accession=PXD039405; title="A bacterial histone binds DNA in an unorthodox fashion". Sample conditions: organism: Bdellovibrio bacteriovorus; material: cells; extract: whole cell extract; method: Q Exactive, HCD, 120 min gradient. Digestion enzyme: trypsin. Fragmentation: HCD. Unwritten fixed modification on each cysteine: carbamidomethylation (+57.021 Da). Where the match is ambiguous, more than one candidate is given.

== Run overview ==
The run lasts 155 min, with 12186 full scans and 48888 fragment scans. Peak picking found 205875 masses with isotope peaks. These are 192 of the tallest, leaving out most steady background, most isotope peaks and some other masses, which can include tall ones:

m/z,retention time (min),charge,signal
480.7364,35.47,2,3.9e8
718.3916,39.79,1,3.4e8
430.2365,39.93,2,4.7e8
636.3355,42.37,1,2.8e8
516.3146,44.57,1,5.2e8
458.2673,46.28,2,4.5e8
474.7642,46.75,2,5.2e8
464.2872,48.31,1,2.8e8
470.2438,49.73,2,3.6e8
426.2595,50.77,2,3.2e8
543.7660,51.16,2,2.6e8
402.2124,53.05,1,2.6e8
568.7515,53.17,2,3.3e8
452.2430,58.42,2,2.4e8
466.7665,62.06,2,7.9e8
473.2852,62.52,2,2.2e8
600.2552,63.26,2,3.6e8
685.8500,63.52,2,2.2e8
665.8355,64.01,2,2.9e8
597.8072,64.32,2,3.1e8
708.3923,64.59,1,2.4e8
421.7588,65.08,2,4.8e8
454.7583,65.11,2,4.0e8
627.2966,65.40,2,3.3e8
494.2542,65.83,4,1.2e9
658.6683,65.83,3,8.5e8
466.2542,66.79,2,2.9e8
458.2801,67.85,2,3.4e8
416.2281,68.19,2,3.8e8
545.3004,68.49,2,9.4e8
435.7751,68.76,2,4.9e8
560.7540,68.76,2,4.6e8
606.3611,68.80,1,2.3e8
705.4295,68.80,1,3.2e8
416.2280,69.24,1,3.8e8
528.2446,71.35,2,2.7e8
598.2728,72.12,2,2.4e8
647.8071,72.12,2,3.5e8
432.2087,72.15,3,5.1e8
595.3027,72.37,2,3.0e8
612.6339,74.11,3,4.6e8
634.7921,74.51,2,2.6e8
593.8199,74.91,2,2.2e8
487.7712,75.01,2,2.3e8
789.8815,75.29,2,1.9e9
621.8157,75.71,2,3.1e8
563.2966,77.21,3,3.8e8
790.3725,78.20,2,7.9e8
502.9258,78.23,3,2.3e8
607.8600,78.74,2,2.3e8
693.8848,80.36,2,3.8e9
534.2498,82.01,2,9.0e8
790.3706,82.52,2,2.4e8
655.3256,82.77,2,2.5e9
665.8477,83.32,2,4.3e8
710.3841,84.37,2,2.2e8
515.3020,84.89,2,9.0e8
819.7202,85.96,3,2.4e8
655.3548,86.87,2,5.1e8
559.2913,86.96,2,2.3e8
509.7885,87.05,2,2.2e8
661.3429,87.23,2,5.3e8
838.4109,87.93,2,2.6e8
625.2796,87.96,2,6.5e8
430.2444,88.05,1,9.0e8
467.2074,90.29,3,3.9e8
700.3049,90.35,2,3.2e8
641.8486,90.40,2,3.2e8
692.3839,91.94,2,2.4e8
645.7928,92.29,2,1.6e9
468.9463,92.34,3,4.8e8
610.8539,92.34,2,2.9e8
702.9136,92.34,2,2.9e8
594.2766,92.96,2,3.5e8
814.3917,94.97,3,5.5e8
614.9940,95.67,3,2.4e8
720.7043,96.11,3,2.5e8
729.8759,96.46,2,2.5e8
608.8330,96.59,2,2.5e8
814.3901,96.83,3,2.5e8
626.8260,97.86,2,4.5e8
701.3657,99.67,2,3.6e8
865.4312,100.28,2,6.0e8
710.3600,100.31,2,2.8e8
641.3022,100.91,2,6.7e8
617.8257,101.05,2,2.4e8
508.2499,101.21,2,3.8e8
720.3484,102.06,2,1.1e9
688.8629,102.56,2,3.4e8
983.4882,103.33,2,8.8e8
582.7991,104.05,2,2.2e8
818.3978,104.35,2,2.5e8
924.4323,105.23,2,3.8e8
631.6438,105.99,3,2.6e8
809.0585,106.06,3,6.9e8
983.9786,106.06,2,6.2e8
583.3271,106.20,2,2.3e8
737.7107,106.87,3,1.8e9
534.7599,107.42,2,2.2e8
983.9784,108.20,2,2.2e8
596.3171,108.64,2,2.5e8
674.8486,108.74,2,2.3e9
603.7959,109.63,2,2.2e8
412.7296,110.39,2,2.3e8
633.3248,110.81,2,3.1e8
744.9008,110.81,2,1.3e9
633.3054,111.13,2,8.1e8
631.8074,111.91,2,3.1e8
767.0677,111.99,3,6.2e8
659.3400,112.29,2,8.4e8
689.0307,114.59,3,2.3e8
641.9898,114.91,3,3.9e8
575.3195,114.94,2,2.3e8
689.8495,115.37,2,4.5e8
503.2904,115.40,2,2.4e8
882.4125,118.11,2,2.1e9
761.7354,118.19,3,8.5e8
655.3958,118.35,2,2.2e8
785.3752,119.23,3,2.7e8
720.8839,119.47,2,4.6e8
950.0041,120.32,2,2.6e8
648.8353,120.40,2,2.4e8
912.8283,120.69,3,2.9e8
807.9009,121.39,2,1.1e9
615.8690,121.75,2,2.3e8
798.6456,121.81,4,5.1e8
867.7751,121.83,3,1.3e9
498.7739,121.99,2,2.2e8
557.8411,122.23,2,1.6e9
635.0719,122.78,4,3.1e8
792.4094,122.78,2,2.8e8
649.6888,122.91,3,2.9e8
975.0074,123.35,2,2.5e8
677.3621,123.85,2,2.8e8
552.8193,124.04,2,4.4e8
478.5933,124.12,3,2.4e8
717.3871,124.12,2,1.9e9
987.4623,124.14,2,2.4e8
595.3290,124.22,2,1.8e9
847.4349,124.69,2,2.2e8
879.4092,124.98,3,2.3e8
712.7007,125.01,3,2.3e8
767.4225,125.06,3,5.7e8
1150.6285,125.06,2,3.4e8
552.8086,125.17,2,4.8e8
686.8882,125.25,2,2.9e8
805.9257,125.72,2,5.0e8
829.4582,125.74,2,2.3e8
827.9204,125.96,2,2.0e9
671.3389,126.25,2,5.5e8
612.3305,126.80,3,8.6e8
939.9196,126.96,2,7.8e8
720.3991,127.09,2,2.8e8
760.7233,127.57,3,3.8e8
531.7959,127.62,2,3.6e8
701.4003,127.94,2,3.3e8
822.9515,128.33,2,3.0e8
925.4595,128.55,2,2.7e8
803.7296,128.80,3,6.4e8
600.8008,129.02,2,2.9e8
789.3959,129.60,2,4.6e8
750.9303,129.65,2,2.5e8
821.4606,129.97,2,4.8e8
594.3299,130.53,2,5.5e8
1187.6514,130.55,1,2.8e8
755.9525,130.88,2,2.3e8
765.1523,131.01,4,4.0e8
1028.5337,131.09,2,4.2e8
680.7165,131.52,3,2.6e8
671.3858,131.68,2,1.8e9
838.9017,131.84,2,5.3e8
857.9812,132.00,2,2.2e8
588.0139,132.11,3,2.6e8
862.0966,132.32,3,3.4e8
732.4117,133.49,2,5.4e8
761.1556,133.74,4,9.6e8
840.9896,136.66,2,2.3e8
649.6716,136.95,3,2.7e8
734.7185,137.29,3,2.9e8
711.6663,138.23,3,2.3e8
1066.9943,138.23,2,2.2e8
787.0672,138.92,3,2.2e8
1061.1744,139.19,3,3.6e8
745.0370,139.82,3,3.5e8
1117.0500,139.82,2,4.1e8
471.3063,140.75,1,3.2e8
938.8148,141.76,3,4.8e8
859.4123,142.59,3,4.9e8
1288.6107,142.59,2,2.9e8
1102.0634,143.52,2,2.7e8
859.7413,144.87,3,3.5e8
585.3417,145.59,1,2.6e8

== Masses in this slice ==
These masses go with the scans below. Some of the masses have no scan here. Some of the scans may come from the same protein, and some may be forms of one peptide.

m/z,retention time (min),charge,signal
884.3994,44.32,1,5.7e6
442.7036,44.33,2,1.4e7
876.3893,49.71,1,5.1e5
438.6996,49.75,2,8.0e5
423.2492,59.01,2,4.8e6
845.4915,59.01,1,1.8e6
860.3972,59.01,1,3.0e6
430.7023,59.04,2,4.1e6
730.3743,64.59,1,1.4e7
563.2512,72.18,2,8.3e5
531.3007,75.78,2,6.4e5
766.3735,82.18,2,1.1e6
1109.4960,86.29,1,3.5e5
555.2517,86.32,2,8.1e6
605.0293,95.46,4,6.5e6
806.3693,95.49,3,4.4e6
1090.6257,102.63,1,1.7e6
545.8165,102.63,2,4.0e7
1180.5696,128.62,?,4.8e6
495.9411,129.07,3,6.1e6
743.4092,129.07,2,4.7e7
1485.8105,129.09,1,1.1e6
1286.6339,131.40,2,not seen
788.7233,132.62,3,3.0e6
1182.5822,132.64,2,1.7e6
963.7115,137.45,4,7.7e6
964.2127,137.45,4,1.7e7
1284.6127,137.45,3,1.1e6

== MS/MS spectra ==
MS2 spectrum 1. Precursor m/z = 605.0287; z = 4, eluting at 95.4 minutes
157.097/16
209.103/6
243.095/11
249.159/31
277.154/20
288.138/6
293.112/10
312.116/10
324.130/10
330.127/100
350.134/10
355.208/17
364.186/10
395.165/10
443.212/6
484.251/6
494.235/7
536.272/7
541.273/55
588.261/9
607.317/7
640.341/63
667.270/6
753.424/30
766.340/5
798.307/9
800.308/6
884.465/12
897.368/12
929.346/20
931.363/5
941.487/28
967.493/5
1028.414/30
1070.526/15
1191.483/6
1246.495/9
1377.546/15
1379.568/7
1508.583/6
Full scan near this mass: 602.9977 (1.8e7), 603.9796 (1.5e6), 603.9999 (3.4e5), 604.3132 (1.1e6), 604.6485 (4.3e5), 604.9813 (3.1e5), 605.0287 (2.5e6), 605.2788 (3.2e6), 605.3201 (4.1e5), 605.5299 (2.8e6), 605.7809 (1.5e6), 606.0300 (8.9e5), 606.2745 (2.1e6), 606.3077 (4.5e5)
Top candidate: GVMMVEHGDEVYEGMIVGEHAK (0.90)
From: Large ribosomal subunit assembly factor BipA (typA, Q6MRF0)
Peak labels: y3 (355.208), y4 (484.251), y5 (541.273), y6 (640.341), y7 (753.424), y8 (884.465), y9 (941.487), y10 (1070.526), b2 (157.097), b3 (288.138), b7-H2O (766.340), int EHG (324.130), int YEG (350.134), int GEHA (395.165)

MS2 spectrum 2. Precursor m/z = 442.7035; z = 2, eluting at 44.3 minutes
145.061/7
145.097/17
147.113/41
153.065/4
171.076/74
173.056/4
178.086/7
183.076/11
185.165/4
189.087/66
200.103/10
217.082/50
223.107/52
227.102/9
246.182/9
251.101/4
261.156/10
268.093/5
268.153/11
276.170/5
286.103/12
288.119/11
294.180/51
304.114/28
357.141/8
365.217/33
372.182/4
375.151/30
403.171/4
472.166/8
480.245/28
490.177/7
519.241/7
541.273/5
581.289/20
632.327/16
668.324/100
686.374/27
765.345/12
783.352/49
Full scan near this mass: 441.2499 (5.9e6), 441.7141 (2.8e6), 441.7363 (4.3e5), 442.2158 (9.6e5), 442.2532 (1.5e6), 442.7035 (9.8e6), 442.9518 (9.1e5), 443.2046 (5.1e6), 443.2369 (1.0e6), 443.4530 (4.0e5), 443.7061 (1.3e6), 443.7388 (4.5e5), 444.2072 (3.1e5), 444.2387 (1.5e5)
Top candidate: TDSTDAFK (0.99)
From: Large ribosomal subunit assembly factor BipA (typA, Q6MRF0)
Peak labels: y1 (147.113), y2 (294.180), y3 (365.217), y4 (480.245), y5 (581.289), y6 (668.324), y7 (783.352), b2 (217.082), b3 (304.114), y2-H2O (276.170), y7-H2O (765.345), b3-H2O (286.103), a2 (189.087), int TDA (288.119), int STDA (375.151)

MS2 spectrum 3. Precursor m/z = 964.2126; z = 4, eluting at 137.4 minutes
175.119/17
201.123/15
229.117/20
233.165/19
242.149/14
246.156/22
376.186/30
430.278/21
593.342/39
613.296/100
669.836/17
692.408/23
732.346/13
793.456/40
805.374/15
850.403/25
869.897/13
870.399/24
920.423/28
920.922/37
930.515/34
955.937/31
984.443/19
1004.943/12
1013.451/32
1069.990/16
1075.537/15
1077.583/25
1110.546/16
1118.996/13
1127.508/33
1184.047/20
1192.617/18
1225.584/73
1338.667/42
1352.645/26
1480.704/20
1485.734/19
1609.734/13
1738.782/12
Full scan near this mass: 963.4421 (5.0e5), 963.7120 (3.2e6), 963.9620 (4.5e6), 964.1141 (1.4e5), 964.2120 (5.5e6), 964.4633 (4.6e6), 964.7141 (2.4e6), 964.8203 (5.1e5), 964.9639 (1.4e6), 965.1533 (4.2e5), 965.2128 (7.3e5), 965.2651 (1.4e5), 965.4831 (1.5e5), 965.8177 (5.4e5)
Top candidate: IQEVHNELFDLFIDLDATEEQCDFHTVYAIAR at M+2 (0.99)
From: Large ribosomal subunit assembly factor BipA (typA, Q6MRF0)
Peak labels: y1 (175.119), y2 (246.156), y4 (430.278), y5 (593.342), y6 (692.408), y7 (793.456), y8 (930.515), y9 (1077.583), y10 (1192.617), y11 (1352.645), y12 (1480.704), y13 (1609.734), y13++ (805.374), y14 (1738.782), y14++ (869.897), y15++ (920.423), y16++ (955.937), y17++ (1013.451), y18++ (1069.990), y19++ (1127.508), y20++ (1184.047), b2 (242.149), b7 (850.403), b9 (1110.546), b10 (1225.584), b10++ (613.296), b11 (1338.667), b11++ (669.836), b12 (1485.734), y12-NH3++ (732.346), y17-NH3++ (1004.943), y19-NH3++ (1118.996), int TV (201.123), int EV (229.117), int LFD (376.186), y14++ isotope (870.399), y15++ isotope (920.922)

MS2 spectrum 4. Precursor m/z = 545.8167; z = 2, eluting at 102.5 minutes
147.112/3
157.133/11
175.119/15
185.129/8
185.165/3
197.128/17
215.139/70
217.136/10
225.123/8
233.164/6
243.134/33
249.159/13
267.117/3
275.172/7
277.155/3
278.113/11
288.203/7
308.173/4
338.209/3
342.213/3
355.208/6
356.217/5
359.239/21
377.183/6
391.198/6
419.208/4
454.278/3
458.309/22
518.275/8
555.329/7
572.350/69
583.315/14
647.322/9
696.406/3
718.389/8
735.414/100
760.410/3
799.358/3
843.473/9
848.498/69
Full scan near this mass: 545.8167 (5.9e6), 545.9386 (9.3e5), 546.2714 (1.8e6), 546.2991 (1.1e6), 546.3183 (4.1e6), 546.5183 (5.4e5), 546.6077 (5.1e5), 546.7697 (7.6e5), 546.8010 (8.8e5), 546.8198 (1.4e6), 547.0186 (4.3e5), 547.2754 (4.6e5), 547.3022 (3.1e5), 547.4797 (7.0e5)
Top candidate: ELLYNVAIR (0.99)
From: Large ribosomal subunit assembly factor BipA (typA, Q6MRF0)
Peak labels: y1 (175.119), y2 (288.203), y3 (359.239), y4 (458.309), y5 (572.350), y6 (735.414), y7 (848.498), b2 (243.134), b3 (356.217), y3-NH3 (342.213), y5-NH3 (555.329), y6-NH3 (718.389), b2-H2O (225.123), b3-H2O (338.209), a2 (215.139), int AI-CO (157.133), int AI (185.129), int LY-CO (249.159), int LY (277.155), int YN (278.113), int YNV (377.183), int LYN (391.198)

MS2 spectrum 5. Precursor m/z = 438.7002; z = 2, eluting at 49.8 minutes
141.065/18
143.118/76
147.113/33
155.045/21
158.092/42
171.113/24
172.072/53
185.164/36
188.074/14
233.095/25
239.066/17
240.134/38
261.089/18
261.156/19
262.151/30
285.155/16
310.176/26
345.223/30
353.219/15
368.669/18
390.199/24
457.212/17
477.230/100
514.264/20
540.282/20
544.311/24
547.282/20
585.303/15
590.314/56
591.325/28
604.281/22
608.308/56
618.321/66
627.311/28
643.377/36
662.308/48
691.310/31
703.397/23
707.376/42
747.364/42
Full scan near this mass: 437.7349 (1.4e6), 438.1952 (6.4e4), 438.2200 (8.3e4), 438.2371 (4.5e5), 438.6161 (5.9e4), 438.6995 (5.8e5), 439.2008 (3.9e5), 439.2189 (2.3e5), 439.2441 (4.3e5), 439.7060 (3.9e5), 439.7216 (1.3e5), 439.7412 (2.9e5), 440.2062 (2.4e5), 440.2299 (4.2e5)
Top candidate: NASFM(+15.99)YK (0.90)
From: Large ribosomal subunit assembly factor BipA (typA, Q6MRF0)
Peak labels: y1 (147.113), y2 (310.176), y3 (457.212), y4 (604.281), y5 (691.310), y4-CH4SO (540.282), y5-CH4SO (627.311), a2 (158.092)
Looks chimeric with: GNLLSGGEK (2+, m/z 437.74): b2 (172.072), b3 (285.155), y4 (390.199), y5 (477.230), y6 (590.314), y7 (703.397)

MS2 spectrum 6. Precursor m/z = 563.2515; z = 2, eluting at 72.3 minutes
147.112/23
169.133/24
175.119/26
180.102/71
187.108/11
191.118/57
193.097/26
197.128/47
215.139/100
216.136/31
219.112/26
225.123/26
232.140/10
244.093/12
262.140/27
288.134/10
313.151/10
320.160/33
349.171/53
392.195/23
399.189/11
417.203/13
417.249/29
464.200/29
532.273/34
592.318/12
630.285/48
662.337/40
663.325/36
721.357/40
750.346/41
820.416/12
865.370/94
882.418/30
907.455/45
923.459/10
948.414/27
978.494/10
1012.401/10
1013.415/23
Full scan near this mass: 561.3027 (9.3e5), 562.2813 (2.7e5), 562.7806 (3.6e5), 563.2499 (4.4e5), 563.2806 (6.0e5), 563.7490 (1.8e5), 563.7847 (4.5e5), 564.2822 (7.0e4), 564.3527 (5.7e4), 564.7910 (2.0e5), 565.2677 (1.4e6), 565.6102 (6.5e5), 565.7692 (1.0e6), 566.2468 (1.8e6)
Top candidate: LM(+15.99)DSMDLER (0.99)
From: Large ribosomal subunit assembly factor BipA (typA, Q6MRF0)
Peak labels: y1 (175.119), y3 (417.249), y4 (532.273), y5 (663.325), y6 (750.346), y7 (865.370), y8 (1012.401), y8-CH4SO (948.414), b2-CH4SO (197.128), b4-CH4SO (399.189)

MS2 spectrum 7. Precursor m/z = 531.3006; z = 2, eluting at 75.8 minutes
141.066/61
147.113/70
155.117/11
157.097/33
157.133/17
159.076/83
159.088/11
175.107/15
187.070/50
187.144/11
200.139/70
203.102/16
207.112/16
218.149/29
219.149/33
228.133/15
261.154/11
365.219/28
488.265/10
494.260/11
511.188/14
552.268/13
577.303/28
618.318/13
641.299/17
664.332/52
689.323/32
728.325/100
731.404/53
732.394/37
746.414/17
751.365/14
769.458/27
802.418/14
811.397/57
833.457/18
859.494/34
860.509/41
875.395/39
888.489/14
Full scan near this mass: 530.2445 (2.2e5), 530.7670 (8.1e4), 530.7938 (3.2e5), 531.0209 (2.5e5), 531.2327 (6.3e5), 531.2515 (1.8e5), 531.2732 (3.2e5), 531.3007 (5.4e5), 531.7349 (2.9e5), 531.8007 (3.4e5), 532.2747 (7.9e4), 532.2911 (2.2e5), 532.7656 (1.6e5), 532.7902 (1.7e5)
Top candidate: TTLVDHLIK, carrying a sodium ion in place of a proton (+21.982 Da) at an undetermined site (0.90)
From: Large ribosomal subunit assembly factor BipA (typA, Q6MRF0)
Peak labels: y1 (147.113), y6 (746.414), y7 (859.494), b2 (203.102), b5 (552.268), b6 (689.323), b7 (802.418), a2 (175.107)

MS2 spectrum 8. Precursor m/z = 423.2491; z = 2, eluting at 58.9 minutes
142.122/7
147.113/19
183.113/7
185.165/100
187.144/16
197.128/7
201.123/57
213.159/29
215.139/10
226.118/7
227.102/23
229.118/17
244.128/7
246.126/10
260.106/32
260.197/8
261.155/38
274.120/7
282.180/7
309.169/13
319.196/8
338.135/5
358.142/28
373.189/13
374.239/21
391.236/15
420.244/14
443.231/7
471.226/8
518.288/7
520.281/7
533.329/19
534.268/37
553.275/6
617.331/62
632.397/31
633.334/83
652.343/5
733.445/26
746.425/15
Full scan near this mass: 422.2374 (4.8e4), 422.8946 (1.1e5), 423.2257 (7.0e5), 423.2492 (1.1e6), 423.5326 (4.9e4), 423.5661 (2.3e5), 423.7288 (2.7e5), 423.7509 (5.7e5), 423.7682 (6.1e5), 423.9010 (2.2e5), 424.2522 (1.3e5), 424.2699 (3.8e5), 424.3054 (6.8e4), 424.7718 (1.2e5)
Top candidate: VIVCINK (0.99)
From: Large ribosomal subunit assembly factor BipA (typA, Q6MRF0)
Peak labels: y1 (147.113), y2 (261.155), y3 (374.239), y4 (534.268), y5 (633.334), y6 (746.425), b2 (213.159), y2-NH3 (244.128), a2 (185.165), int CI-CO (246.126), int VC (260.106), int CI (274.120), int IVC (373.189)
Looks chimeric with: ITVLTTAK (2+, m/z 423.77): b2 (215.139), y3 (319.196), y4 (420.244), y5 (533.329), y6 (632.397), y7 (733.445)

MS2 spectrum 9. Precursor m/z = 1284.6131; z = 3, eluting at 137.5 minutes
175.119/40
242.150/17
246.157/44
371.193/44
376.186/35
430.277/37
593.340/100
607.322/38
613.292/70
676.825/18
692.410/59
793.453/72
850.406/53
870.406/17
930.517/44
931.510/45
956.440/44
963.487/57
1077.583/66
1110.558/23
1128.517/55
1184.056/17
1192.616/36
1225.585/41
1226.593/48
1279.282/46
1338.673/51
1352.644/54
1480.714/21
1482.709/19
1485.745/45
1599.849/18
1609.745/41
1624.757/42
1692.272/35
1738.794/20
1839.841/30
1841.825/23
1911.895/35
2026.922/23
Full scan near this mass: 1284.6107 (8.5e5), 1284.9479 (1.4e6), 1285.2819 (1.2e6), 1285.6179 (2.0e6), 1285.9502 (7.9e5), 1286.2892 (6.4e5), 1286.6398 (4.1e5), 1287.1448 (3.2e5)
Top candidate: IQEVHNELFDLFIDLDATEEQCDFHTVYAIAR (0.99)
From: Large ribosomal subunit assembly factor BipA (typA, Q6MRF0)
Peak labels: y1 (175.119), y2 (246.157), y4 (430.277), y5 (593.340), y6 (692.410), y7 (793.453), y8 (930.517), y9 (1077.583), y10 (1192.616), y11 (1352.644), y11++ (676.825), y12 (1480.714), y13 (1609.745), y14 (1738.794), y15 (1839.841), y20++ (1184.056), b2 (242.150), b3 (371.193), b5 (607.322), b7 (850.406), b8 (963.487), b9 (1110.558), b10 (1225.585), b10++ (613.292), b11 (1338.673), b12 (1485.745), int LFD (376.186), b10 isotope (1226.593)

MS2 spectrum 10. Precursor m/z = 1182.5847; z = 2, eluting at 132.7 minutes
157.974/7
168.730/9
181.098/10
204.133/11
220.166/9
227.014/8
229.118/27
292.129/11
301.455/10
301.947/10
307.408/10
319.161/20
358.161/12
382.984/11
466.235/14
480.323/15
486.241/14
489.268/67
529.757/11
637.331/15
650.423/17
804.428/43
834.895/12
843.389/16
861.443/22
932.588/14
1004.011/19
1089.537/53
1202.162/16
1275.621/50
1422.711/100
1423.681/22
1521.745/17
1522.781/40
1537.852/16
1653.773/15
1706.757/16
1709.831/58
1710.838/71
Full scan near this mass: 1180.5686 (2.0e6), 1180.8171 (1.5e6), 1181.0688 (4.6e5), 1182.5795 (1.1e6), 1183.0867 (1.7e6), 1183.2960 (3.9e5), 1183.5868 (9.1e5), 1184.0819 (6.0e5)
Top candidate: VEEPTVGMVFSVNNGPFAGLDGK (0.99)
From: Large ribosomal subunit assembly factor BipA (typA, Q6MRF0)
Peak labels: y2 (204.133), y3 (319.161), y5 (489.268), y8 (804.428), y9 (861.443), y14 (1422.711), y15 (1521.745), y17 (1709.831), y20++ (1004.011), b2 (229.118), b3 (358.161), b8 (843.389), b10 (1089.537), b12 (1275.621), b6-H2O (637.331), int PTVGM (486.241), y17 isotope (1710.838)

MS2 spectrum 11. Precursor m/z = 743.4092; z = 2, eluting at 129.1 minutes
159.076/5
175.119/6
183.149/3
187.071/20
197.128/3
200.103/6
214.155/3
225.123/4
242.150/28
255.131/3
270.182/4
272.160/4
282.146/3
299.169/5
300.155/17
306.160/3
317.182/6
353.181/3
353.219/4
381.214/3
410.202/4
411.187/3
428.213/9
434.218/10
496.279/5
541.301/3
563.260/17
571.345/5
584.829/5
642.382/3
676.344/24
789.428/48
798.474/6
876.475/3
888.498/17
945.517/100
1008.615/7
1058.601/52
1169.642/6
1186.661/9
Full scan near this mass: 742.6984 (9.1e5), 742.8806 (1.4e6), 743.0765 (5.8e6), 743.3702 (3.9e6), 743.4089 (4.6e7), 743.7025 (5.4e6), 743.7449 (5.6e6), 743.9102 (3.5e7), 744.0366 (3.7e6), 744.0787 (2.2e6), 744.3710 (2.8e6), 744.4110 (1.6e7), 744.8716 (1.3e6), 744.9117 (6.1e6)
Top candidate: GELQLGVLIEQMR (0.99)
From: Large ribosomal subunit assembly factor BipA (typA, Q6MRF0)
Peak labels: y1 (175.119), y2 (306.160), y3 (434.218), y4 (563.260), y5 (676.344), y6 (789.428), y7 (888.498), y8 (945.517), y9 (1058.601), y10 (1186.661), b2 (187.071), b3 (300.155), b4 (428.213), b5 (541.301), y10-NH3 (1169.642), y10-H2O++ (584.829), b3-H2O (282.146), b4-H2O (410.202), b4-NH3 (411.187), a2 (159.076), a3 (272.160), int LQ-CO (214.155), int LQ (242.150), int LGV (270.182), int QLG (299.169)

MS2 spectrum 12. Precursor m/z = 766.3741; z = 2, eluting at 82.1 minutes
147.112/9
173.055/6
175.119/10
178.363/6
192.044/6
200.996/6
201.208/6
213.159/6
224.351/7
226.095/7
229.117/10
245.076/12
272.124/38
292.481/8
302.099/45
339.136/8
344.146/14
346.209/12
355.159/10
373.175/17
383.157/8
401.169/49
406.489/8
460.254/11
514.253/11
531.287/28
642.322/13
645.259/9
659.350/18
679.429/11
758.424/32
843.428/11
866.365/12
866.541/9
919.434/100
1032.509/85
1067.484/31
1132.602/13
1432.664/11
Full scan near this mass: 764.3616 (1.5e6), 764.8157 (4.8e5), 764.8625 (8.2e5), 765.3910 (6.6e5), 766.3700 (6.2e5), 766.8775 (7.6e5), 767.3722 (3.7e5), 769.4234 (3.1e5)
Top candidate: VGDEVLCVQ(+0.98)ANAQK (0.45)
From: Large ribosomal subunit assembly factor BipA (typA, Q6MRF0), if the peptide is right
Peak labels: y1 (147.112), y3 (346.209), y4 (460.254), y5 (531.287), y8 (919.434), y9 (1032.509), y13 (1432.664), b3 (272.124), b4 (401.169), y5-NH3 (514.253), b4-H2O (383.157), int GD (173.055), int VL (213.159), int EV (229.117), int DE (245.076), int GDE (302.099), int DEV (344.146)

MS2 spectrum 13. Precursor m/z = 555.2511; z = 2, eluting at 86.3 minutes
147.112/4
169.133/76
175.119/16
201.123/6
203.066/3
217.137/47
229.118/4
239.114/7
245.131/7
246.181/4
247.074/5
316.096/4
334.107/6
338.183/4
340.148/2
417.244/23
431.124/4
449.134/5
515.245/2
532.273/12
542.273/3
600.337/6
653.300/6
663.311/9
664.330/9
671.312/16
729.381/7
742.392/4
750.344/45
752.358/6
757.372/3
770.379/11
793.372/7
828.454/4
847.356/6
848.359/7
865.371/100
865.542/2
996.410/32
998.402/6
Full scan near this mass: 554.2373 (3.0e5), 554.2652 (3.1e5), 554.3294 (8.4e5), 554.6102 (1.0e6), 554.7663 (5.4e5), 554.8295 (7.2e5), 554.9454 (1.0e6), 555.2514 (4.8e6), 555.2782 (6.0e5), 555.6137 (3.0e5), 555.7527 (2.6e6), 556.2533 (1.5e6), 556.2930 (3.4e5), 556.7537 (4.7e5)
Compared with scan 6, the neutral mass is about 16.00 Da lighter. The peaks in common include that scan's y1, y3, y4, y5, y6 and y7. Shifted by that mass: that scan's y8 to 996.410.
Top candidate: LMDSMDLER (0.99)
From: Large ribosomal subunit assembly factor BipA (typA, Q6MRF0)
Peak labels: y1 (175.119), y3 (417.244), y4 (532.273), y5 (663.311), y6 (750.344), y7 (865.371), y8 (996.410), b2 (245.131), y4-NH3 (515.245), y7-H2O (847.356), a2 (217.137), int DL-CO (201.123), int DS (203.066), int DL (229.118), int MD (247.074), int MDS-H2O (316.096), int MDS (334.107), int DSMD (449.134)
Looks chimeric with: HTVFGEVVEGM(+15.99)DVVK (3+, m/z 554.61): y1 (147.112), b2 (239.114), y2 (246.181), b3 (338.183), b5 (542.273), y6 (664.330), b6 (671.312), b7 (770.379), y7 (793.372)

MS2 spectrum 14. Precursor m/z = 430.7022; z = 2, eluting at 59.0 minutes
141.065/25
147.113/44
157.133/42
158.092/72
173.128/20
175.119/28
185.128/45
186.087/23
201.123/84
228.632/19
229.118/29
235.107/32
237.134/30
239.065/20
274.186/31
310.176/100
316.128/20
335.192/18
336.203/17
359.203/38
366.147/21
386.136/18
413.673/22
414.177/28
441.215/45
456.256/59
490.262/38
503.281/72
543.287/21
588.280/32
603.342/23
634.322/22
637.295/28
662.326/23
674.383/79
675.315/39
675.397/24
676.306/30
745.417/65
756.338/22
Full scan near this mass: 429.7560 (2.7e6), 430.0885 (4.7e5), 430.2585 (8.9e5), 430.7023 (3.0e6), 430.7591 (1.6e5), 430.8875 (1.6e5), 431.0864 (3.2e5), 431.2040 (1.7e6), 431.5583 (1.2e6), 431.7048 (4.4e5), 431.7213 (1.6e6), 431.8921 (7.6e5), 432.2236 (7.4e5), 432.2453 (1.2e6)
Relative to scan 5, this peptide measures about 16.00 Da lighter. Shared peaks include that scan's y1 and y2. Moved by the same mass: scan 5's y3 to 441.215, y4 to 588.280, y5 to 675.315.
Top candidate: NASFMYK (0.99)
From: Large ribosomal subunit assembly factor BipA (typA, Q6MRF0)
Peak labels: y1 (147.113), y2 (310.176), y3 (441.215), y4 (588.280), y5 (675.315), b2 (186.087), a2 (158.092), int SFM (366.147)
Looks chimeric with: IAAISEVR (2+, m/z 429.76): y1 (175.119), b2 (185.128), y2 (274.186), y4 (490.262), y5 (603.342), y6 (674.383), y7 (745.417)

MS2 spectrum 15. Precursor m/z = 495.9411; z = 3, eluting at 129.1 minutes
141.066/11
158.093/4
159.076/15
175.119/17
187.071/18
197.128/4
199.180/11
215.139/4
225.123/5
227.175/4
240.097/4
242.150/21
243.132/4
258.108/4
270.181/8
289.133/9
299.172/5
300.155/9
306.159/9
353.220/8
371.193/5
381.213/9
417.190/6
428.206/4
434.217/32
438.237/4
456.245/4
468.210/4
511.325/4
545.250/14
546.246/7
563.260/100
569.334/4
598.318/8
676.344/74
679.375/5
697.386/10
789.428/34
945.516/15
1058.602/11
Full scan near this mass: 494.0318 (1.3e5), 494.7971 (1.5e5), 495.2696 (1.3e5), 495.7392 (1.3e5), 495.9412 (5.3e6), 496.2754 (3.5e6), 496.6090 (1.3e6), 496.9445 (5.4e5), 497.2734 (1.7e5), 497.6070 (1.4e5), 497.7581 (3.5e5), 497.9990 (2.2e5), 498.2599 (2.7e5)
Same neutral mass as scan 11, in a different charge state and at about the same time. Recurring here: that scan's y1, y2, y3, y4, y5, y6, y8 and y9.
Top candidate: GELQLGVLIEQMR (0.99)
From: Large ribosomal subunit assembly factor BipA (typA, Q6MRF0)
Peak labels: y1 (175.119), y2 (306.159), y3 (434.217), y4 (563.260), y5 (676.344), y6 (789.428), y8 (945.516), y9 (1058.602), b2 (187.071), b3 (300.155), b6 (598.318), b7 (697.386), y1-NH3 (158.093), y2-NH3 (289.133), y3-NH3 (417.190), y4-H2O (545.250), b7-H2O (679.375), a2 (159.076), int LI-CO (199.180), int EL-CO (215.139), int EL-H2O (225.123), int LI (227.175), int EQ-H2O (240.097), int LQ (242.150), int EL (243.132), int EQ (258.108), int LGV (270.181), int QLG (299.172), int ELQ (371.193)

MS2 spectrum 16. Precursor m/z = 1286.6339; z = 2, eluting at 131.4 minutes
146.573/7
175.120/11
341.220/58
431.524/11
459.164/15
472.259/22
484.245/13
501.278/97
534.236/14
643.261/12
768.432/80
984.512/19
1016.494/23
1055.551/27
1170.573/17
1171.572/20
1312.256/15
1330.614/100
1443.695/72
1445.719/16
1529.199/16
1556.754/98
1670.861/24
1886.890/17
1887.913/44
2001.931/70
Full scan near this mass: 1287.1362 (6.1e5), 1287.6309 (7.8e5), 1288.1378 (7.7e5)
Top candidate: ILNMVDGCILLCDASEGPLPQTR (0.99)
From: Large ribosomal subunit assembly factor BipA (typA, Q6MRF0)
Peak labels: y1 (175.120), y4 (501.278), y7 (768.432), y9 (984.512), y10 (1055.551), y11 (1170.573), y12 (1330.614), y13 (1443.695), y14 (1556.754), y17 (1886.890), y18 (2001.931), b3 (341.220), b4 (472.259), b9 (1016.494), y4-NH3 (484.245), y11 isotope (1171.572)

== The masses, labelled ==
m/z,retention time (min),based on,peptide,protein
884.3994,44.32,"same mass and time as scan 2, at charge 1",TDSTDAFK,typA
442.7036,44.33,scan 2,TDSTDAFK,typA
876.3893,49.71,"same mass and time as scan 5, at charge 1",NASFM(+15.99)YK,typA
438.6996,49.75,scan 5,NASFM(+15.99)YK,typA
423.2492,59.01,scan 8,VIVCINK,typA
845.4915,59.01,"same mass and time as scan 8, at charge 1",VIVCINK,typA
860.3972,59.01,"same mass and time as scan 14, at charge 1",NASFMYK,typA
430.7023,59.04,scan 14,NASFMYK,typA
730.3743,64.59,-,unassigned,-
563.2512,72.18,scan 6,LM(+15.99)DSMDLER,typA
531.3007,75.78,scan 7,TTLVDHLIK with a sodium ion in place of a proton (+21.982 Da); the site is not settled,typA
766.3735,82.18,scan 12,VGDEVLCVQ(+0.98)ANAQK (only a guess),"typA, if the peptide is right"
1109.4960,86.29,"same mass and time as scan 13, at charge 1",LMDSMDLER,typA
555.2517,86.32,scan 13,LMDSMDLER,typA
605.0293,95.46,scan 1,GVMMVEHGDEVYEGMIVGEHAK,typA
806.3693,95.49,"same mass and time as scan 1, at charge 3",GVMMVEHGDEVYEGMIVGEHAK,typA
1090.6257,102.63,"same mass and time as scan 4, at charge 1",ELLYNVAIR,typA
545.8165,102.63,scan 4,ELLYNVAIR,typA
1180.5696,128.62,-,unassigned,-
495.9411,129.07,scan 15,GELQLGVLIEQMR,typA
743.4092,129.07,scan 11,GELQLGVLIEQMR,typA
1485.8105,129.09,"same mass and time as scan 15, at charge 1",GELQLGVLIEQMR,typA
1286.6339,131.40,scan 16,ILNMVDGCILLCDASEGPLPQTR,typA
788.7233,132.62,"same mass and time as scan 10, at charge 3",VEEPTVGMVFSVNNGPFAGLDGK,typA
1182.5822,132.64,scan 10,VEEPTVGMVFSVNNGPFAGLDGK,typA
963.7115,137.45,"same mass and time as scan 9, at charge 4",IQEVHNELFDLFIDLDATEEQCDFHTVYAIAR,typA
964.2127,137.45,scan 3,IQEVHNELFDLFIDLDATEEQCDFHTVYAIAR at M+2,typA
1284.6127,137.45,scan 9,IQEVHNELFDLFIDLDATEEQCDFHTVYAIAR,typA

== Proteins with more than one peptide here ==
- Scans 1, 2, 3, 4, 5, 6, 7, 8, 9, 10, 11, 13, 14, 15 and 16: 11 peptides of Large ribosomal subunit assembly factor BipA (typA, Q6MRF0). These scans cover residues 22-30, 45-53, 63-69, 91-113, 126-132, 140-171, 304-326, 340-348, 352-359, 364-376 and 509-530 of its 604 residues. Scan 12 may belong here too.